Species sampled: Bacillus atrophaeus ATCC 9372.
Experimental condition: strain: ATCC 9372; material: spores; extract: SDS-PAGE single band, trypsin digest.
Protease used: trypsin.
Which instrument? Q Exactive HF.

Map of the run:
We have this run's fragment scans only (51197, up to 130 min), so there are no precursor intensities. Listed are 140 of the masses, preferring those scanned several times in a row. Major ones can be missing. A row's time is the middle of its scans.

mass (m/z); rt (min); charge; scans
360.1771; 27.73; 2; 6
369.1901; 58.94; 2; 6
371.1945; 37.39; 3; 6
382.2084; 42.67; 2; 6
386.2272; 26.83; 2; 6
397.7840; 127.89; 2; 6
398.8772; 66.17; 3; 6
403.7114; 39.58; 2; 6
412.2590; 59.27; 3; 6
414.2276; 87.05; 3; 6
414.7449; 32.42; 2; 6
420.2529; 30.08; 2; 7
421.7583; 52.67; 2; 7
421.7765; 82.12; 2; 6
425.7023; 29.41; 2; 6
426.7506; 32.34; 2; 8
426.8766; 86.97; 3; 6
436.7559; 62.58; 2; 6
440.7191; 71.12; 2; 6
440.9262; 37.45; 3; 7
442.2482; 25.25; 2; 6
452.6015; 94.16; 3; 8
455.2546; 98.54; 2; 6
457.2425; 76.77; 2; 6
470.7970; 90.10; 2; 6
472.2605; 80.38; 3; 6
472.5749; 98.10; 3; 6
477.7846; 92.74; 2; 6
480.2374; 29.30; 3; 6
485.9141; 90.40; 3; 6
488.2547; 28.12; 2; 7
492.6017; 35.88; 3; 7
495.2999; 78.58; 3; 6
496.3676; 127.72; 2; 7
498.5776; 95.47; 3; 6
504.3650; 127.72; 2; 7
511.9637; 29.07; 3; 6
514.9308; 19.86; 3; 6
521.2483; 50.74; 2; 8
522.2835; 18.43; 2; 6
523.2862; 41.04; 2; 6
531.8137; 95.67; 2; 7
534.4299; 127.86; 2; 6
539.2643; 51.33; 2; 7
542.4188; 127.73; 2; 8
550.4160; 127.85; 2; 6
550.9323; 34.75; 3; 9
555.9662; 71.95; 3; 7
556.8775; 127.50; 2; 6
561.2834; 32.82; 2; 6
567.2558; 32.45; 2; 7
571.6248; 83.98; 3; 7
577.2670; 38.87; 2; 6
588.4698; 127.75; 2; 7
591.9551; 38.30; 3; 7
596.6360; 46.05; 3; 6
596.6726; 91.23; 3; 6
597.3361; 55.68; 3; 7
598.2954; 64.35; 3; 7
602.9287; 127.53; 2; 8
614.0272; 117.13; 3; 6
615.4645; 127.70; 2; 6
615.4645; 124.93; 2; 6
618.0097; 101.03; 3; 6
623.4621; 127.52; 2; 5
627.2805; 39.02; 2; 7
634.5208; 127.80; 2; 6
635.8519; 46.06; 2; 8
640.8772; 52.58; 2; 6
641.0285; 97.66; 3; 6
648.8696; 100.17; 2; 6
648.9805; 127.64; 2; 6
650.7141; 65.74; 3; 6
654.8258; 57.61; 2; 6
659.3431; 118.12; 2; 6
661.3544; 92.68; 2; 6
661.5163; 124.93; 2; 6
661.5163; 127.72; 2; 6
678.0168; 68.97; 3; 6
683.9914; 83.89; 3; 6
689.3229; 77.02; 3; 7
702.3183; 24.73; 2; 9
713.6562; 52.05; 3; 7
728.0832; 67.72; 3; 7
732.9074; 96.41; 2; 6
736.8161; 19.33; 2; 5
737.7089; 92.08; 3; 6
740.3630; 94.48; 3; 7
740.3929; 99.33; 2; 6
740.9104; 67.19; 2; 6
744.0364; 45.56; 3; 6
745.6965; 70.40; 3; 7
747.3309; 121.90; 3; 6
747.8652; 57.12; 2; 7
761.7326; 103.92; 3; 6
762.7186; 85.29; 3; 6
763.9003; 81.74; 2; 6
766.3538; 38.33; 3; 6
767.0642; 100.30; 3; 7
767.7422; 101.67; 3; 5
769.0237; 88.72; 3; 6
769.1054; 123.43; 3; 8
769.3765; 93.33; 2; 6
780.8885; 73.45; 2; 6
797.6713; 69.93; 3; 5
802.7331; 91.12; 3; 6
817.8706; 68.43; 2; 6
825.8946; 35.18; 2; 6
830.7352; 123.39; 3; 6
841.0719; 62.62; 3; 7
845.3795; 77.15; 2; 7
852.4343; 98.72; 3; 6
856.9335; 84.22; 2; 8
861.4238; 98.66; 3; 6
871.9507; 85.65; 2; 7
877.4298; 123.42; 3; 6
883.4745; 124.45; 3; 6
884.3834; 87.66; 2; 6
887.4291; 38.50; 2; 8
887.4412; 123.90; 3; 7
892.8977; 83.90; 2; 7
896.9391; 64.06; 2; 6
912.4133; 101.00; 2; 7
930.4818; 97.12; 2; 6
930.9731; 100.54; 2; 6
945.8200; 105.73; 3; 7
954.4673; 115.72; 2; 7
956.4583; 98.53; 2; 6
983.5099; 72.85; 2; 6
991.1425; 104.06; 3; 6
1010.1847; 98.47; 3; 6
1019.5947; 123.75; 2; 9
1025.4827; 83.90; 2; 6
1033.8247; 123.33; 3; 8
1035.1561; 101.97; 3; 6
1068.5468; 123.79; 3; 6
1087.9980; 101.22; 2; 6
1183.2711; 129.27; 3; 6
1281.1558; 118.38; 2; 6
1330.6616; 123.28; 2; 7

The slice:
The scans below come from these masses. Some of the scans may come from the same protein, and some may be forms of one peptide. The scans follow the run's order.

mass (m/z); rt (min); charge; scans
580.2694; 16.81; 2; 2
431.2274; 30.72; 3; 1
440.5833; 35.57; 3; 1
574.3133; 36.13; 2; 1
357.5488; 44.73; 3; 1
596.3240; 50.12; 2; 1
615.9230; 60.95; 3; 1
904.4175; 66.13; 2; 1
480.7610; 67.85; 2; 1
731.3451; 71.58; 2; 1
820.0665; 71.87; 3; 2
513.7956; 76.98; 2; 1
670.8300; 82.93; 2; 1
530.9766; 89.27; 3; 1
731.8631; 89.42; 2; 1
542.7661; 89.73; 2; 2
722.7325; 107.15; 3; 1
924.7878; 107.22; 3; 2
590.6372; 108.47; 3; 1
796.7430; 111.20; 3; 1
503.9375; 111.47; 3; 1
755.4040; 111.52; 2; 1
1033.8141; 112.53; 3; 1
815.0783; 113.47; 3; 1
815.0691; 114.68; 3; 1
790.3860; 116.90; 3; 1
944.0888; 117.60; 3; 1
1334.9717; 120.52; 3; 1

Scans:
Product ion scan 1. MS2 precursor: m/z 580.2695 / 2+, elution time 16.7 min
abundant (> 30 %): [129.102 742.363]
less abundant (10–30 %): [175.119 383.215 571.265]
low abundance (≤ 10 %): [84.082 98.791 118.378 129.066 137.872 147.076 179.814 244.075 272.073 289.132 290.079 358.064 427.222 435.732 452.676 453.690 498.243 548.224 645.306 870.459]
Possible identities: {"EC(+57.02)KPFDAHR": "99%"}
Source protein: 3-oxoacyl-(Acyl-carrier-protein) synthase 2 (BATR1942_00925, A0ABM5LTI8)
Fragment matches: 84.082 (imm K-NH3), 175.119 (y1), 272.073 (b2-H2O), 289.132 (int. C(+57.02)K), 290.079 (b2), 383.215 (y3), 427.222 (y7-NH3++), 435.732 (y7++), 498.243 (y4), 571.265 (prec-H2O++), 645.306 (y5), 742.363 (y6), 870.459 (y7)

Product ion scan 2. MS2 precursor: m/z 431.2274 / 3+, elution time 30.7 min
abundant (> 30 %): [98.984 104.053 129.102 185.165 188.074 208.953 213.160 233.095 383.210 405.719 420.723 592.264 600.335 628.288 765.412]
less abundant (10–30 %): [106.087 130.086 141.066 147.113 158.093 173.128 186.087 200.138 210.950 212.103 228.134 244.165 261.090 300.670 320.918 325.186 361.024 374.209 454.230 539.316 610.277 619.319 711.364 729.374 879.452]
Possible identities: {"NANLNPETYKK": "99%"}
Source protein: 3-oxoacyl-(Acyl-carrier-protein) synthase 2 (BATR1942_00925, A0ABM5LTI8)
Fragment matches: 129.102 (y1-H2O), 130.086 (y1-NH3), 147.113 (y1), 158.093 (a2), 186.087 (b2), 374.209 (y6-H2O++), 383.210 (y6++), 539.316 (y4), 765.412 (y6), 879.452 (y7)

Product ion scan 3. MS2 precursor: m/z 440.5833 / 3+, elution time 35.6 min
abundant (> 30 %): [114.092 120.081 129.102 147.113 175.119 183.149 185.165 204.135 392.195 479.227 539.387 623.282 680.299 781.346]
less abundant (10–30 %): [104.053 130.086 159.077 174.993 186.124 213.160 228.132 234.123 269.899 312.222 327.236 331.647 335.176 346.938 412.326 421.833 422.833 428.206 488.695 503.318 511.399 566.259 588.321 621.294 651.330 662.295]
Possible identities: {"KVVIVTGGSSGMGK": "99%"}
Source protein: Short chain dehydrogenase (BATR1942_04800, A0ABN3Z8U5)
Fragment matches: 104.053 (imm M), 129.102 (y1-H2O), 130.086 (y1-NH3), 147.113 (y1), 159.077 (int. TG), 185.165 (int. VI-CO), 186.124 (y2-H2O), 204.135 (y2), 213.160 (int. VI), 327.236 (b3), 331.647 (y8-H2O++), 335.176 (y3), 392.195 (y4), 479.227 (y5), 511.399 (a5), 539.387 (b5), 566.259 (y6), 623.282 (y7), 662.295 (y8-H2O), 680.299 (y8), 781.346 (y9)

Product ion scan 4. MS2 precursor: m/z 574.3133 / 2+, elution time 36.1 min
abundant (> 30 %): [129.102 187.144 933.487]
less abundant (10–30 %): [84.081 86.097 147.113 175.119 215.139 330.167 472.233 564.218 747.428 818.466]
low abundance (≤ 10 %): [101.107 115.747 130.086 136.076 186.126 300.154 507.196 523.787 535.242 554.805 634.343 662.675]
Possible identities: {"TLDALEETKK": "99%"}
Source protein: Short chain dehydrogenase (BATR1942_04800, A0ABN3Z8U5)
Fragment matches: 84.081 (imm K-NH3), 86.097 (imm L/I), 101.107 (imm K), 129.102 (y1-H2O), 130.086 (y1-NH3), 147.113 (y1), 187.144 (a2), 215.139 (b2), 300.154 (int. LDA), 330.167 (b3), 523.787 (y9++), 634.343 (y5), 747.428 (y6), 818.466 (y7), 933.487 (y8)

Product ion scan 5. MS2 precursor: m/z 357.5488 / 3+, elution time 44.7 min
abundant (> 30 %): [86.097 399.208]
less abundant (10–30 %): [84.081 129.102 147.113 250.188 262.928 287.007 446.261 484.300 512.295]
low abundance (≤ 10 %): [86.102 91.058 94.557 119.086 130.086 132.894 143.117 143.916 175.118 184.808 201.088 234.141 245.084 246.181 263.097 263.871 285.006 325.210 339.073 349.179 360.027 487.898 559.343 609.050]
Possible identities: {"RGANILAEVK": "99%"}
Source protein: 3-oxoacyl-(Acyl-carrier-protein) synthase 2 (BATR1942_00925, A0ABM5LTI8)
Fragment matches: 84.081 (imm K-NH3), 86.097 (imm L/I), 129.102 (y1-H2O), 130.086 (y1-NH3), 147.113 (y1), 201.088 (int. AE), 246.181 (y2), 399.208 (b4), 446.261 (y4), 484.300 (a5), 512.295 (b5), 559.343 (y5)

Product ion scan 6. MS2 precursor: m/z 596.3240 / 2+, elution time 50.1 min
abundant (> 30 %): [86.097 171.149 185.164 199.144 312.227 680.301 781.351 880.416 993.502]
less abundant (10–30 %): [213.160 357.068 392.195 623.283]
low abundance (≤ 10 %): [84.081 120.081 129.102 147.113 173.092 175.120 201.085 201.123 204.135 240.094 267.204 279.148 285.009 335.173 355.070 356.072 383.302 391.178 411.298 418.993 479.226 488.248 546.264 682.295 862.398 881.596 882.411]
Relative to scan 3, this peptide measures about 128.09 Da lighter. The peaks in common include scan 3's y1, y2, y3, y4, y5, y7, y8 and y9. Shifted by that mass: that scan's b3 to 199.144 (b2 here), b5 to 411.298 (b4 here).
Possible identities: {"VVIVTGGSSGMGK": "99%"}
Source protein: Short chain dehydrogenase (BATR1942_04800, A0ABN3Z8U5)
Fragment matches: 84.081 (imm K-NH3), 86.097 (imm L/I), 129.102 (y1-H2O), 147.113 (y1), 171.149 (a2), 185.164 (int. VI-CO), 199.144 (b2), 201.123 (int. VT), 204.135 (y2), 213.160 (int. VI), 312.227 (b3), 335.173 (y3), 383.302 (a4), 391.178 (y9++), 392.195 (y4), 411.298 (b4), 479.226 (y5), 488.248 (y11-H2O++), 623.283 (y7), 680.301 (y8), 781.351 (y9), 862.398 (y10-H2O), 880.416 (y10), 993.502 (y11)

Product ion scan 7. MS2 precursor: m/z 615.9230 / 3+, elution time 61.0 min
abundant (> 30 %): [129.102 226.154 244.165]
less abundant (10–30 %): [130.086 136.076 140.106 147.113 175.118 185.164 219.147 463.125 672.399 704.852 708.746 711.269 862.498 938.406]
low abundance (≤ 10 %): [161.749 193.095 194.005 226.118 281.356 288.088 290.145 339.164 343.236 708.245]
Possible identities: unknown

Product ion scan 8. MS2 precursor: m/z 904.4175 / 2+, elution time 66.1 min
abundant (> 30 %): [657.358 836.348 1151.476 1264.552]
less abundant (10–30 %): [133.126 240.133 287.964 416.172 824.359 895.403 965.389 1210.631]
Possible identities: {"TGGAEKLWESEEAMNR": "90%"}
Source protein: Short chain dehydrogenase (BATR1942_04800, A0ABN3Z8U5)
Fragment matches: 416.172 (b5), 657.358 (b7), 836.348 (y7), 895.403 (prec-H2O++), 965.389 (y8), 1151.476 (y9), 1264.552 (y10)

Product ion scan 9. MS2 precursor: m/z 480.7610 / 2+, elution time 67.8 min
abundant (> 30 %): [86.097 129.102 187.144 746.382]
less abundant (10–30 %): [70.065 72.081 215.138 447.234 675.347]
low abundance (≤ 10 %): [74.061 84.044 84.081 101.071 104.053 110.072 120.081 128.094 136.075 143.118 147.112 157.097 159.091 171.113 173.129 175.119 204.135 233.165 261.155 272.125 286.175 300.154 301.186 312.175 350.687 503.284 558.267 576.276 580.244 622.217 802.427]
Possible identities: {"TLAVEWGGK": "99%"}
Source protein: Short chain dehydrogenase (BATR1942_04800, A0ABN3Z8U5)
Fragment matches: 72.081 (imm V), 74.061 (a1), 84.044 (imm E-H2O), 84.081 (imm K-NH3), 86.097 (imm L/I), 129.102 (y1-H2O), 143.118 (int. AV-CO), 147.112 (y1), 159.091 (imm W), 171.113 (int. AV), 187.144 (a2), 204.135 (y2), 215.138 (b2), 261.155 (y3), 286.175 (b3), 300.154 (int. AVE), 447.234 (y4), 558.267 (y5-H2O), 576.276 (y5), 675.347 (y6), 746.382 (y7)

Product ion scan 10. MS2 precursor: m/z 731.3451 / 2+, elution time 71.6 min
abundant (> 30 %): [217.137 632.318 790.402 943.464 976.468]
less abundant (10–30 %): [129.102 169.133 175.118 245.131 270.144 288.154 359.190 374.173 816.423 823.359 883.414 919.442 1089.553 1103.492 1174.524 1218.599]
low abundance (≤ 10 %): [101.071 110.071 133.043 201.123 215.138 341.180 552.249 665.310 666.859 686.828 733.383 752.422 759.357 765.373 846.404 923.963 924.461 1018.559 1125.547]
Possible identities: {"SSLAC(+57.02)PDVPLC(+57.02)SR": "99%"}
Source protein: Heme A synthase (ctaA, A0ABM5LVW4)
Fragment matches: 133.043 (imm C(cam)), 175.118 (y1), 201.123 (int. SL), 270.144 (b3-H2O), 288.154 (b3), 341.180 (b4-H2O), 359.190 (b4), 552.249 (y9++), 632.318 (y5), 846.404 (y7), 943.464 (y8), 1103.492 (y9), 1174.524 (y10)

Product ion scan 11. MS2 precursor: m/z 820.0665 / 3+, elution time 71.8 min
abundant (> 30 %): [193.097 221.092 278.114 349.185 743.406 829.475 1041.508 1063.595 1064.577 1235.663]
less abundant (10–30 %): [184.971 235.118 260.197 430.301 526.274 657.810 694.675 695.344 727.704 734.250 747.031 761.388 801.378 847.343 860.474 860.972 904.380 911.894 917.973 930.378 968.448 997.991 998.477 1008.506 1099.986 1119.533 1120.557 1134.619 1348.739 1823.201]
Possible identities: {"GYGVSC(+57.02)DAYHITAPHPNSTGIIK": "99%"}
Source protein: 3-oxoacyl-(Acyl-carrier-protein) synthase 2 (BATR1942_00925, A0ABM5LTI8)
Fragment matches: 193.097 (a2), 221.092 (b2), 235.118 (int. PH), 260.197 (y2), 278.114 (b3), 430.301 (y4), 743.406 (y14++), 829.475 (y8), 860.474 (y16++), 860.972 (y16++ 13C), 911.894 (b17-H2O++), 917.973 (y17++), 997.991 (y18++), 1041.508 (y19++), 1063.595 (y10), 1099.986 (b21++), 1119.533 (y21++), 1134.619 (y11), 1235.663 (y12), 1348.739 (y13)

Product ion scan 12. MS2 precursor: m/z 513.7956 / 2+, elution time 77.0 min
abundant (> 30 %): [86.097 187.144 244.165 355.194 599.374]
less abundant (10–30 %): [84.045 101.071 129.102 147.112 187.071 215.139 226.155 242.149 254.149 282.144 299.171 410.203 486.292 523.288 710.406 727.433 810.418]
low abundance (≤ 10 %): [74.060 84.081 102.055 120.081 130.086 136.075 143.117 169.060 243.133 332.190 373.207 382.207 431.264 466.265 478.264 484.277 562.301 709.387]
Possible identities: {"EGIQLLEPK": "99%"}
Source protein: 3-oxoacyl-(Acyl-carrier-protein) synthase 2 (BATR1942_00925, A0ABM5LTI8)
Fragment matches: 84.045 (imm E-H2O), 84.081 (imm K-NH3), 86.097 (imm L/I), 101.071 (imm Q), 102.055 (a1), 129.102 (y1-H2O), 130.086 (y1-NH3), 147.112 (y1), 169.060 (b2-H2O), 187.071 (b2), 215.139 (int. LE-CO), 226.155 (y2-H2O), 242.149 (int. IQ), 243.133 (int. LE), 244.165 (y2), 282.144 (b3-H2O), 299.171 (int. GIQ), 355.194 (y3-H2O), 373.207 (y3), 410.203 (b4-H2O), 484.277 (int. QLLE), 486.292 (y4), 523.288 (b5-H2O), 599.374 (y5), 710.406 (y6-NH3), 727.433 (y6)

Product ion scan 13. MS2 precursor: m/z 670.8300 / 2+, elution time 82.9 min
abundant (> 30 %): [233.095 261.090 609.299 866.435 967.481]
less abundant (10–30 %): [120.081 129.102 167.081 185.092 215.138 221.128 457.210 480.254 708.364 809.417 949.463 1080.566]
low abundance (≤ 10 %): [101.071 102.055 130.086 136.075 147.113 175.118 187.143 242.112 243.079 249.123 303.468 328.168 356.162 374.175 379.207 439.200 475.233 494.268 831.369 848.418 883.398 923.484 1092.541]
Possible identities: {"EMITGTVETFGR": "99%"}
Source protein: Short chain dehydrogenase (BATR1942_04800, A0ABN3Z8U5)
Fragment matches: 102.055 (a1), 120.081 (imm F), 175.118 (y1), 187.143 (int. IT-CO), 215.138 (int. IT), 221.128 (int. TF-CO), 233.095 (a2), 243.079 (b2-H2O), 249.123 (int. TF), 261.090 (b2), 356.162 (b3-H2O), 374.175 (b3), 379.207 (y3), 457.210 (b4-H2O), 480.254 (y4), 609.299 (y5), 708.364 (y6), 809.417 (y7), 848.418 (y8-H2O), 866.435 (y8), 949.463 (y9-H2O), 967.481 (y9), 1080.566 (y10)

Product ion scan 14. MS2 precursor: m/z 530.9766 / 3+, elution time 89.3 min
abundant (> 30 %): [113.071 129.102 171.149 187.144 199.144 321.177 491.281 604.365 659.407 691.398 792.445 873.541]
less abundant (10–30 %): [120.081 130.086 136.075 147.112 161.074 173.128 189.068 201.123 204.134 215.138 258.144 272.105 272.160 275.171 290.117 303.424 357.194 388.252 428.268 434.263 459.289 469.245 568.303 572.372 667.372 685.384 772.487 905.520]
Possible identities: {"VVVTGTGAITSIGLSSK via the M+1 peak": "99%"}
Source protein: 3-oxoacyl-(Acyl-carrier-protein) synthase 2 (BATR1942_00925, A0ABM5LTI8)
Fragment matches: 129.102 (y1-H2O), 130.086 (y1-NH3), 147.112 (y1), 171.149 (a2), 173.128 (int. VT-CO), 187.144 (int. IT-CO), 199.144 (b2), 201.123 (int. VT), 215.138 (int. IT), 258.144 (int. VTG), 321.177 (y3), 434.263 (y4), 491.281 (y5), 604.365 (y6), 667.372 (b8-H2O), 685.384 (b8), 691.398 (y7), 792.445 (y8), 905.520 (y9)

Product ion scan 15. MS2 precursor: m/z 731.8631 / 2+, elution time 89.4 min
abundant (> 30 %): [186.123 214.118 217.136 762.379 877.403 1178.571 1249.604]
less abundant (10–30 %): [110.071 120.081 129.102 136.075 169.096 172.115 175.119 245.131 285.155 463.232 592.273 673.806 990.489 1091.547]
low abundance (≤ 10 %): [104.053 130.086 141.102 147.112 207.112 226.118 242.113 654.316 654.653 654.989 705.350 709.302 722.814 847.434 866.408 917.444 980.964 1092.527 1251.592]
Possible identities: {"NVASTLDGLEGQMK": "99%"}
Source protein: DUF948 domain-containing protein (BATR1942_12700, A0ABN3ZBT0)
Fragment matches: 104.053 (imm M), 129.102 (y1-H2O), 130.086 (y1-NH3), 147.112 (y1), 186.123 (a2), 214.118 (b2), 285.155 (b3), 463.232 (y4), 592.273 (y5), 762.379 (y7), 877.403 (y8), 990.489 (y9), 1091.547 (y10), 1178.571 (y11), 1249.604 (y12)

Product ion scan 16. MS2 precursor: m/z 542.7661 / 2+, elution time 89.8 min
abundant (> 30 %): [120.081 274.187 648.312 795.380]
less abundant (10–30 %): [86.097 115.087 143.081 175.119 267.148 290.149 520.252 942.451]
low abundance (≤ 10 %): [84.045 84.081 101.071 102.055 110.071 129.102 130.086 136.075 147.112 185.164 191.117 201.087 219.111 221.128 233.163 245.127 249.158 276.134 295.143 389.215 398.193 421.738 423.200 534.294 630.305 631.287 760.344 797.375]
Possible identities: {"AAFFQMDVR": "99%"}
Source protein: Short chain dehydrogenase (BATR1942_04800, A0ABN3Z8U5)
Fragment matches: 84.045 (imm Q-NH3), 101.071 (imm Q), 115.087 (a2), 120.081 (imm F), 143.081 (b2), 175.119 (y1), 191.117 (int. AF-CO), 219.111 (int. AF), 267.148 (int. FF-CO), 274.187 (y2), 276.134 (int. FQ), 290.149 (b3), 295.143 (int. FF), 389.215 (y3), 398.193 (y6++), 423.200 (int. FFQ), 520.252 (y4), 630.305 (y5-H2O), 631.287 (y5-NH3), 648.312 (y5), 795.380 (y6), 942.451 (y7)

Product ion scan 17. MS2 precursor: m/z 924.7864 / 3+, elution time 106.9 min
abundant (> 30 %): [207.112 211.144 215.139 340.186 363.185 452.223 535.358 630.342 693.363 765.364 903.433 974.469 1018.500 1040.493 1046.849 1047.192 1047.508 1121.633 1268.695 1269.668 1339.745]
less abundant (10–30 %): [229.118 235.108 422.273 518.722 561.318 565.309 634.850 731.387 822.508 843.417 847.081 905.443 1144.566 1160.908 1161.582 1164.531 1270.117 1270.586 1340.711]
Possible identities: {"SFPIEYAM(+15.99)NNSYAFGGANSSIIFKK": "90%"}
Source protein: 3-oxoacyl-(Acyl-carrier-protein) synthase 2 (BATR1942_00925, A0ABM5LTI8)
Fragment matches: 207.112 (a2), 235.108 (b2), 340.186 (int. PIE), 422.273 (y3), 535.358 (y4), 561.318 (y11++), 634.850 (y12++), 822.508 (y7), 974.469 (y18-NH3++), 1018.500 (y19++), 1121.633 (y11), 1164.531 (y21++), 1268.695 (y12), 1339.745 (y13)

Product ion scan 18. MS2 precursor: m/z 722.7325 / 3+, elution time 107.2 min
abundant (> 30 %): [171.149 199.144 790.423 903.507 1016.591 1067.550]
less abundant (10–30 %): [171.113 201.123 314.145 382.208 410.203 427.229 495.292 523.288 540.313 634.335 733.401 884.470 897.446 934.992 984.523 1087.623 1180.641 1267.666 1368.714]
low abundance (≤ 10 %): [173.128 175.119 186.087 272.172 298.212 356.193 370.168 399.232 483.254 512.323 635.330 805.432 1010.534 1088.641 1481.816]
Possible identities: {"VVVTGTGAITSIGLSSKDFWK": "99%"}
Source protein: 3-oxoacyl-(Acyl-carrier-protein) synthase 2 (BATR1942_00925, A0ABM5LTI8)
Fragment matches: 171.149 (a2), 199.144 (b2), 298.212 (b3), 634.335 (y11++), 805.432 (y15++), 884.470 (y17++), 897.446 (y7), 934.992 (y18++), 984.523 (y19++), 1010.534 (y8), 1067.550 (y9), 1180.641 (y10), 1267.666 (y11), 1368.714 (y12), 1481.816 (y13)
Probably mixed in: LGANAILGVSMAVAR, 2+, precursor 721.91. Ions: 171.113 (b2), 175.119 (y1), 356.193 (b4), 427.229 (b5), 540.313 (b6), 733.401 (y7), 790.423 (y8), 903.507 (y9), 1016.591 (y10), 1087.623 (y11)

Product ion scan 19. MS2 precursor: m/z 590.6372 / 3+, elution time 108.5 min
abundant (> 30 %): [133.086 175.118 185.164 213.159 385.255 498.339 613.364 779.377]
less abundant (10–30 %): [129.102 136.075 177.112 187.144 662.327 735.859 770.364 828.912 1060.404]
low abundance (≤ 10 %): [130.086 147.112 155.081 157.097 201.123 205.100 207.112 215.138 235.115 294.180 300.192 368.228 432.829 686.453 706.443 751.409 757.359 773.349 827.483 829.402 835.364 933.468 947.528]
Possible identities: unassigned

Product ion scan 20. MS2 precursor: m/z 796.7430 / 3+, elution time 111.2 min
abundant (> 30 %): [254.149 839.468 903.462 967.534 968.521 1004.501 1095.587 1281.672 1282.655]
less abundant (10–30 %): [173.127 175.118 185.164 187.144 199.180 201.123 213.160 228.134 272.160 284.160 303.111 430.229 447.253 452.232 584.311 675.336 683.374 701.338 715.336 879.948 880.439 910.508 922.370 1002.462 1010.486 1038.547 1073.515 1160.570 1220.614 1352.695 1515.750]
Possible identities: {"GTILNMAATYAWGAGAGVVHSAAAK": "99%"}
Source protein: Short chain dehydrogenase (BATR1942_04800, A0ABN3Z8U5)
Fragment matches: 201.123 (y2-NH3), 228.134 (int. LN), 254.149 (b3-H2O), 272.160 (b3), 430.229 (y5-NH3), 447.253 (y5), 584.311 (y6), 683.374 (y7), 839.468 (y9), 879.948 (y19++), 910.508 (y10), 967.534 (y11), 1095.587 (y13), 1281.672 (y14), 1352.695 (y15), 1515.750 (y16)

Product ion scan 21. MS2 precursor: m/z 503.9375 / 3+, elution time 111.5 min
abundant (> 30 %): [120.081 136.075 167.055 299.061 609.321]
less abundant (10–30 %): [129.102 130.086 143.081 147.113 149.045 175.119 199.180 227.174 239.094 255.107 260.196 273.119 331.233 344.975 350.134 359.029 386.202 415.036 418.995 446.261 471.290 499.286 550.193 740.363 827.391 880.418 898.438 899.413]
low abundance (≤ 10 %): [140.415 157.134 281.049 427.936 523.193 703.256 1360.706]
Possible identities: {"GSQLLIASMYDAIK": "99%"}
Source protein: 3-oxoacyl-(Acyl-carrier-protein) synthase 2 (BATR1942_00925, A0ABM5LTI8)
Fragment matches: 129.102 (y1-H2O), 130.086 (y1-NH3), 136.075 (imm Y), 147.113 (y1), 255.107 (b3-H2O), 260.196 (y2), 273.119 (b3), 331.233 (y3), 350.134 (int. YDA), 386.202 (b4), 446.261 (y4), 471.290 (a5), 499.286 (b5), 609.321 (y5), 740.363 (y6), 827.391 (y7), 880.418 (y8-H2O), 898.438 (y8)

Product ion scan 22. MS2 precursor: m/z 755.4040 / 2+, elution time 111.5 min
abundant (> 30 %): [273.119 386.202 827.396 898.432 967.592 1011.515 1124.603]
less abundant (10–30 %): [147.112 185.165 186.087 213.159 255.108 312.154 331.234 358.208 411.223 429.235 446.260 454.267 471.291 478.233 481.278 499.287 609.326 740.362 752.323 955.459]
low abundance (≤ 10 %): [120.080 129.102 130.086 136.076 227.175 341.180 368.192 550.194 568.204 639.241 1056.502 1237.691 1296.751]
The same neutral mass as scan 21, in a different charge state and at about the same time. The peaks in common include scan 21's b5, y1, y3, y4, y5, y6, y7 and y8.
Possible identities: {"GSQLLIASMYDAIK": "99%"}
Source protein: 3-oxoacyl-(Acyl-carrier-protein) synthase 2 (BATR1942_00925, A0ABM5LTI8)
Fragment matches: 129.102 (y1-H2O), 130.086 (y1-NH3), 136.076 (imm Y), 147.112 (y1), 227.175 (int. LL), 255.108 (b3-H2O), 273.119 (b3), 331.234 (y3), 358.208 (a4), 368.192 (b4-H2O), 386.202 (b4), 429.235 (y4-NH3), 446.260 (y4), 471.291 (a5), 481.278 (b5-H2O), 499.287 (b5), 609.326 (y5), 740.362 (y6), 827.396 (y7), 898.432 (y8), 1011.515 (y9), 1124.603 (y10), 1237.691 (y11)

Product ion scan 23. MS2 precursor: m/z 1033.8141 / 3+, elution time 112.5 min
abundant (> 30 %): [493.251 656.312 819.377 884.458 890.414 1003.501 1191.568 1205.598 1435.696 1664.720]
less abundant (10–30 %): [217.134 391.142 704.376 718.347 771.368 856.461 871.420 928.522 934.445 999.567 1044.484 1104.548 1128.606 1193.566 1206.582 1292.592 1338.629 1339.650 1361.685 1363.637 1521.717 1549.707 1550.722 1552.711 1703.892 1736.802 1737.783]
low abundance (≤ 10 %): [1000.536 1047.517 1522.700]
Possible identities: {"IRNGENSIC(+57.02)FTAGEDPFSTIAYYGFNR": "99%"}
Source protein: 3-oxoacyl-(Acyl-carrier-protein) synthase 2 (BATR1942_00925, A0ABM5LTI8)
Fragment matches: 493.251 (y4), 656.312 (y5), 718.347 (y12++), 771.368 (b7), 819.377 (y6), 856.461 (a8), 884.458 (b8), 890.414 (y7), 1003.501 (y8), 1044.484 (b9), 1104.548 (y9), 1191.568 (b10), 1292.592 (b11), 1338.629 (y11), 1363.637 (b12), 1435.696 (y12), 1521.717 (a14), 1549.707 (b14), 1550.722 (y13), 1664.720 (b15), 1736.802 (y15)

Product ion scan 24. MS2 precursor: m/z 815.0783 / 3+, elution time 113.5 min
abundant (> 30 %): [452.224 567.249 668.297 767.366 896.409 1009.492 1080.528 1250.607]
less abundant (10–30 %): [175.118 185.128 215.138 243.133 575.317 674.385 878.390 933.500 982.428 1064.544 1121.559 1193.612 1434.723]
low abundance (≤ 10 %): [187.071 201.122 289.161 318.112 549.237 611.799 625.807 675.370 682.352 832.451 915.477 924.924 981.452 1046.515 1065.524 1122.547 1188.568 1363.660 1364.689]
Possible identities: {"KADLFVGTTMGEIAIEVTDYNR": "99%"}
Source protein: 3-oxoacyl-(Acyl-carrier-protein) synthase 2 (BATR1942_00925, A0ABM5LTI8)
Fragment matches: 175.118 (y1), 185.128 (int. IA), 187.071 (int. AD), 201.122 (int. VT), 215.138 (int. EI-CO), 243.133 (int. EI), 289.161 (y2), 318.112 (int. MGE), 452.224 (y3), 549.237 (y4-H2O), 567.249 (y4), 575.317 (b5), 625.807 (b12++), 668.297 (y5), 674.385 (b6), 682.352 (b13++), 767.366 (y6), 832.451 (b8), 878.390 (y7-H2O), 896.409 (y7), 933.500 (b9), 1009.492 (y8), 1064.544 (b10), 1080.528 (y9), 1121.559 (b11), 1122.547 (y20++), 1193.612 (y10), 1250.607 (b12), 1434.723 (b14)

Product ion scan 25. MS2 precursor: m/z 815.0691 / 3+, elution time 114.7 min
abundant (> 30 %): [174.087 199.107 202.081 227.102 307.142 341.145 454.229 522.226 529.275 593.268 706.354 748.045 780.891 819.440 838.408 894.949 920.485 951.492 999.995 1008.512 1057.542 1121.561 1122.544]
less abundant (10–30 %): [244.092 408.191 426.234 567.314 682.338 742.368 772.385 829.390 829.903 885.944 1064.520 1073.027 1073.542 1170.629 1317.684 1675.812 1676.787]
Possible identities: {"NSPENLIDQDFLHTILANTC(+57.02)K": "99%"}
Source protein: 3-oxoacyl-(Acyl-carrier-protein) synthase 2 (BATR1942_00925, A0ABM5LTI8)
Fragment matches: 174.087 (a2), 199.107 (int. PE-CO), 202.081 (b2), 227.102 (int. PE), 244.092 (int. EN), 307.142 (y2), 341.145 (int. PEN), 408.191 (y3), 454.229 (int. PENL), 522.226 (y4), 529.275 (y9++), 567.314 (int. PENLI), 593.268 (y5), 682.338 (int. PENLID), 706.354 (y6), 748.045 (y19+++), 772.385 (y13-NH3++), 780.891 (y13++), 819.440 (y7), 829.903 (y14-NH3++), 838.408 (y14++), 885.944 (y15-H2O++), 894.949 (y15++), 920.485 (y8), 951.492 (y16++), 999.995 (y17-NH3++), 1008.512 (y17++), 1057.542 (y9), 1064.520 (y18-NH3++), 1073.027 (y18++), 1121.561 (y19++), 1170.629 (y10), 1317.684 (y11), 1675.812 (y14)

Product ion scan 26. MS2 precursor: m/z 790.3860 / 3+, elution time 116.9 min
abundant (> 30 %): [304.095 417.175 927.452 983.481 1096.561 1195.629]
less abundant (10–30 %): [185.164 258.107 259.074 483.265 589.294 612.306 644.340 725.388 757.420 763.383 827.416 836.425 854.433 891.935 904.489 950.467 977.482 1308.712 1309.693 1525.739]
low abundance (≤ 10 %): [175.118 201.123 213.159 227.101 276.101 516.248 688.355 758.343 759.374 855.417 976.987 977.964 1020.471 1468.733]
Possible identities: {"DGMLVAEGAGC(+57.02)LVLEELEHAQK": "99%"}
Source protein: 3-oxoacyl-(Acyl-carrier-protein) synthase 2 (BATR1942_00925, A0ABM5LTI8)
Fragment matches: 185.164 (int. LV-CO), 213.159 (int. LV), 258.107 (int. AEG), 276.101 (a3), 304.095 (b3), 417.175 (b4), 483.265 (y4), 516.248 (b5), 612.306 (y5), 725.388 (y6), 763.383 (y13++), 827.416 (y15++), 836.425 (y7-H2O), 854.433 (y7), 891.935 (y16++), 927.452 (y17++), 976.987 (y18++), 977.482 (y18++ 13C), 983.481 (y8), 1096.561 (y9), 1195.629 (y10), 1308.712 (y11), 1468.733 (y12), 1525.739 (y13)

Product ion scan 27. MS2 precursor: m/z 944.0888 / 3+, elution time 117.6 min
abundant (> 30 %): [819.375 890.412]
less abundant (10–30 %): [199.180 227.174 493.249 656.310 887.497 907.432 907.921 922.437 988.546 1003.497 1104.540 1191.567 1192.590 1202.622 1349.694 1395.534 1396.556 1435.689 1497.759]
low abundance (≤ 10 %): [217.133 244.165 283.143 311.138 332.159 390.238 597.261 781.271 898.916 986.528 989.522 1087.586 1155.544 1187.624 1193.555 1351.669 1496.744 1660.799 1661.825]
Compared with scan 23, the neutral mass is about 269.18 Da lighter. Shared peaks include that scan's y4, y5, y6, y7, y8, y9 and y12. Moved by the same mass: that scan's b15 to 1395.534 (b13 here).
Possible identities: {"NGENSIC(+57.02)FTAGEDPFSTIAYYGFNR": "90%"}
Source protein: 3-oxoacyl-(Acyl-carrier-protein) synthase 2 (BATR1942_00925, A0ABM5LTI8)
Fragment matches: 332.159 (int. PFS), 493.249 (y4), 597.261 (b6-H2O), 656.310 (y5), 819.375 (y6), 890.412 (y7), 1003.497 (y8), 1104.540 (y9), 1191.567 (y10), 1395.534 (b13), 1435.689 (y12)

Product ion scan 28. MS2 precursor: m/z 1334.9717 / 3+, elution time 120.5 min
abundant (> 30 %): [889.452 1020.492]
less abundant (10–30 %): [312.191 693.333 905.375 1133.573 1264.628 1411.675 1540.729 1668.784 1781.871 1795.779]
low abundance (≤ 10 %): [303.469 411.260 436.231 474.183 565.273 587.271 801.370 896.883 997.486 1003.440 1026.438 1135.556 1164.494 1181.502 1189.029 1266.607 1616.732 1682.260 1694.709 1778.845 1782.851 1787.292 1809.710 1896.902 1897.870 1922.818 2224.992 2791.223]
Possible identities: not identified

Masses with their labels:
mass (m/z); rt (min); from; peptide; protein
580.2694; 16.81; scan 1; EC(+57.02)KPFDAHR; 3-oxoacyl-(Acyl-carrier-protein) synthase 2 (A0ABM5LTI8)
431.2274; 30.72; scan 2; NANLNPETYKK; 3-oxoacyl-(Acyl-carrier-protein) synthase 2 (A0ABM5LTI8)
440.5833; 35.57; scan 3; KVVIVTGGSSGMGK; Short chain dehydrogenase (A0ABN3Z8U5)
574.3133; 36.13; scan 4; TLDALEETKK; Short chain dehydrogenase (A0ABN3Z8U5)
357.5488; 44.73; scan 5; RGANILAEVK; 3-oxoacyl-(Acyl-carrier-protein) synthase 2 (A0ABM5LTI8)
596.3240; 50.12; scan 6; VVIVTGGSSGMGK; Short chain dehydrogenase (A0ABN3Z8U5)
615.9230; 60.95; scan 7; unknown; -
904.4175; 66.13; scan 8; TGGAEKLWESEEAMNR; Short chain dehydrogenase (A0ABN3Z8U5)
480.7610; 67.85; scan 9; TLAVEWGGK; Short chain dehydrogenase (A0ABN3Z8U5)
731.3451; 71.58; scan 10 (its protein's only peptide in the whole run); SSLAC(+57.02)PDVPLC(+57.02)SR; ctaA (rests on one peptide)
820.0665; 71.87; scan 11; GYGVSC(+57.02)DAYHITAPHPNSTGIIK; 3-oxoacyl-(Acyl-carrier-protein) synthase 2 (A0ABM5LTI8)
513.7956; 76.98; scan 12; EGIQLLEPK; 3-oxoacyl-(Acyl-carrier-protein) synthase 2 (A0ABM5LTI8)
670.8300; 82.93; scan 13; EMITGTVETFGR; Short chain dehydrogenase (A0ABN3Z8U5)
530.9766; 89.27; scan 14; VVVTGTGAITSIGLSSK via the M+1 peak; 3-oxoacyl-(Acyl-carrier-protein) synthase 2 (A0ABM5LTI8)
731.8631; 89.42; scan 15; NVASTLDGLEGQMK; DUF948 domain-containing protein (A0ABN3ZBT0)
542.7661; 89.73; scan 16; AAFFQMDVR; Short chain dehydrogenase (A0ABN3Z8U5)
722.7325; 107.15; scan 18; VVVTGTGAITSIGLSSKDFWK; 3-oxoacyl-(Acyl-carrier-protein) synthase 2 (A0ABM5LTI8)
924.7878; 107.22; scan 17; SFPIEYAM(+15.99)NNSYAFGGANSSIIFKK; 3-oxoacyl-(Acyl-carrier-protein) synthase 2 (A0ABM5LTI8)
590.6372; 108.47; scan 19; unknown; -
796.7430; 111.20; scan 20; GTILNMAATYAWGAGAGVVHSAAAK; Short chain dehydrogenase (A0ABN3Z8U5)
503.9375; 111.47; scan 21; GSQLLIASMYDAIK; 3-oxoacyl-(Acyl-carrier-protein) synthase 2 (A0ABM5LTI8)
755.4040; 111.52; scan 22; GSQLLIASMYDAIK; 3-oxoacyl-(Acyl-carrier-protein) synthase 2 (A0ABM5LTI8)
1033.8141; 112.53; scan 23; IRNGENSIC(+57.02)FTAGEDPFSTIAYYGFNR; 3-oxoacyl-(Acyl-carrier-protein) synthase 2 (A0ABM5LTI8)
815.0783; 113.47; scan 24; KADLFVGTTMGEIAIEVTDYNR; 3-oxoacyl-(Acyl-carrier-protein) synthase 2 (A0ABM5LTI8)
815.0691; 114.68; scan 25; NSPENLIDQDFLHTILANTC(+57.02)K; 3-oxoacyl-(Acyl-carrier-protein) synthase 2 (A0ABM5LTI8)
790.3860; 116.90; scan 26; DGMLVAEGAGC(+57.02)LVLEELEHAQK; 3-oxoacyl-(Acyl-carrier-protein) synthase 2 (A0ABM5LTI8)
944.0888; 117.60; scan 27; NGENSIC(+57.02)FTAGEDPFSTIAYYGFNR; 3-oxoacyl-(Acyl-carrier-protein) synthase 2 (A0ABM5LTI8)
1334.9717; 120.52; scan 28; unknown; -

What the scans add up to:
- Scans 1, 2, 5, 11, 12, 14, 17, 18, 21, 22, 23, 24, 25, 26 and 27: 14 peptides of 3-oxoacyl-(Acyl-carrier-protein) synthase 2 (BATR1942_00925, A0ABM5LTI8). These scans cover residues 4-24, 39-47, 72-117, 122-142, 171-197, 205-268 and 370-394 of its 399 residues.
- Scans 3, 4, 6, 8, 9, 13, 16 and 20: 8 peptides of Short chain dehydrogenase (BATR1942_04800, A0ABN3Z8U5). These scans cover residues 4-17, 36-45, 54-62, 69-80, 133-157, 166-174 and 190-205 of its 254 residues.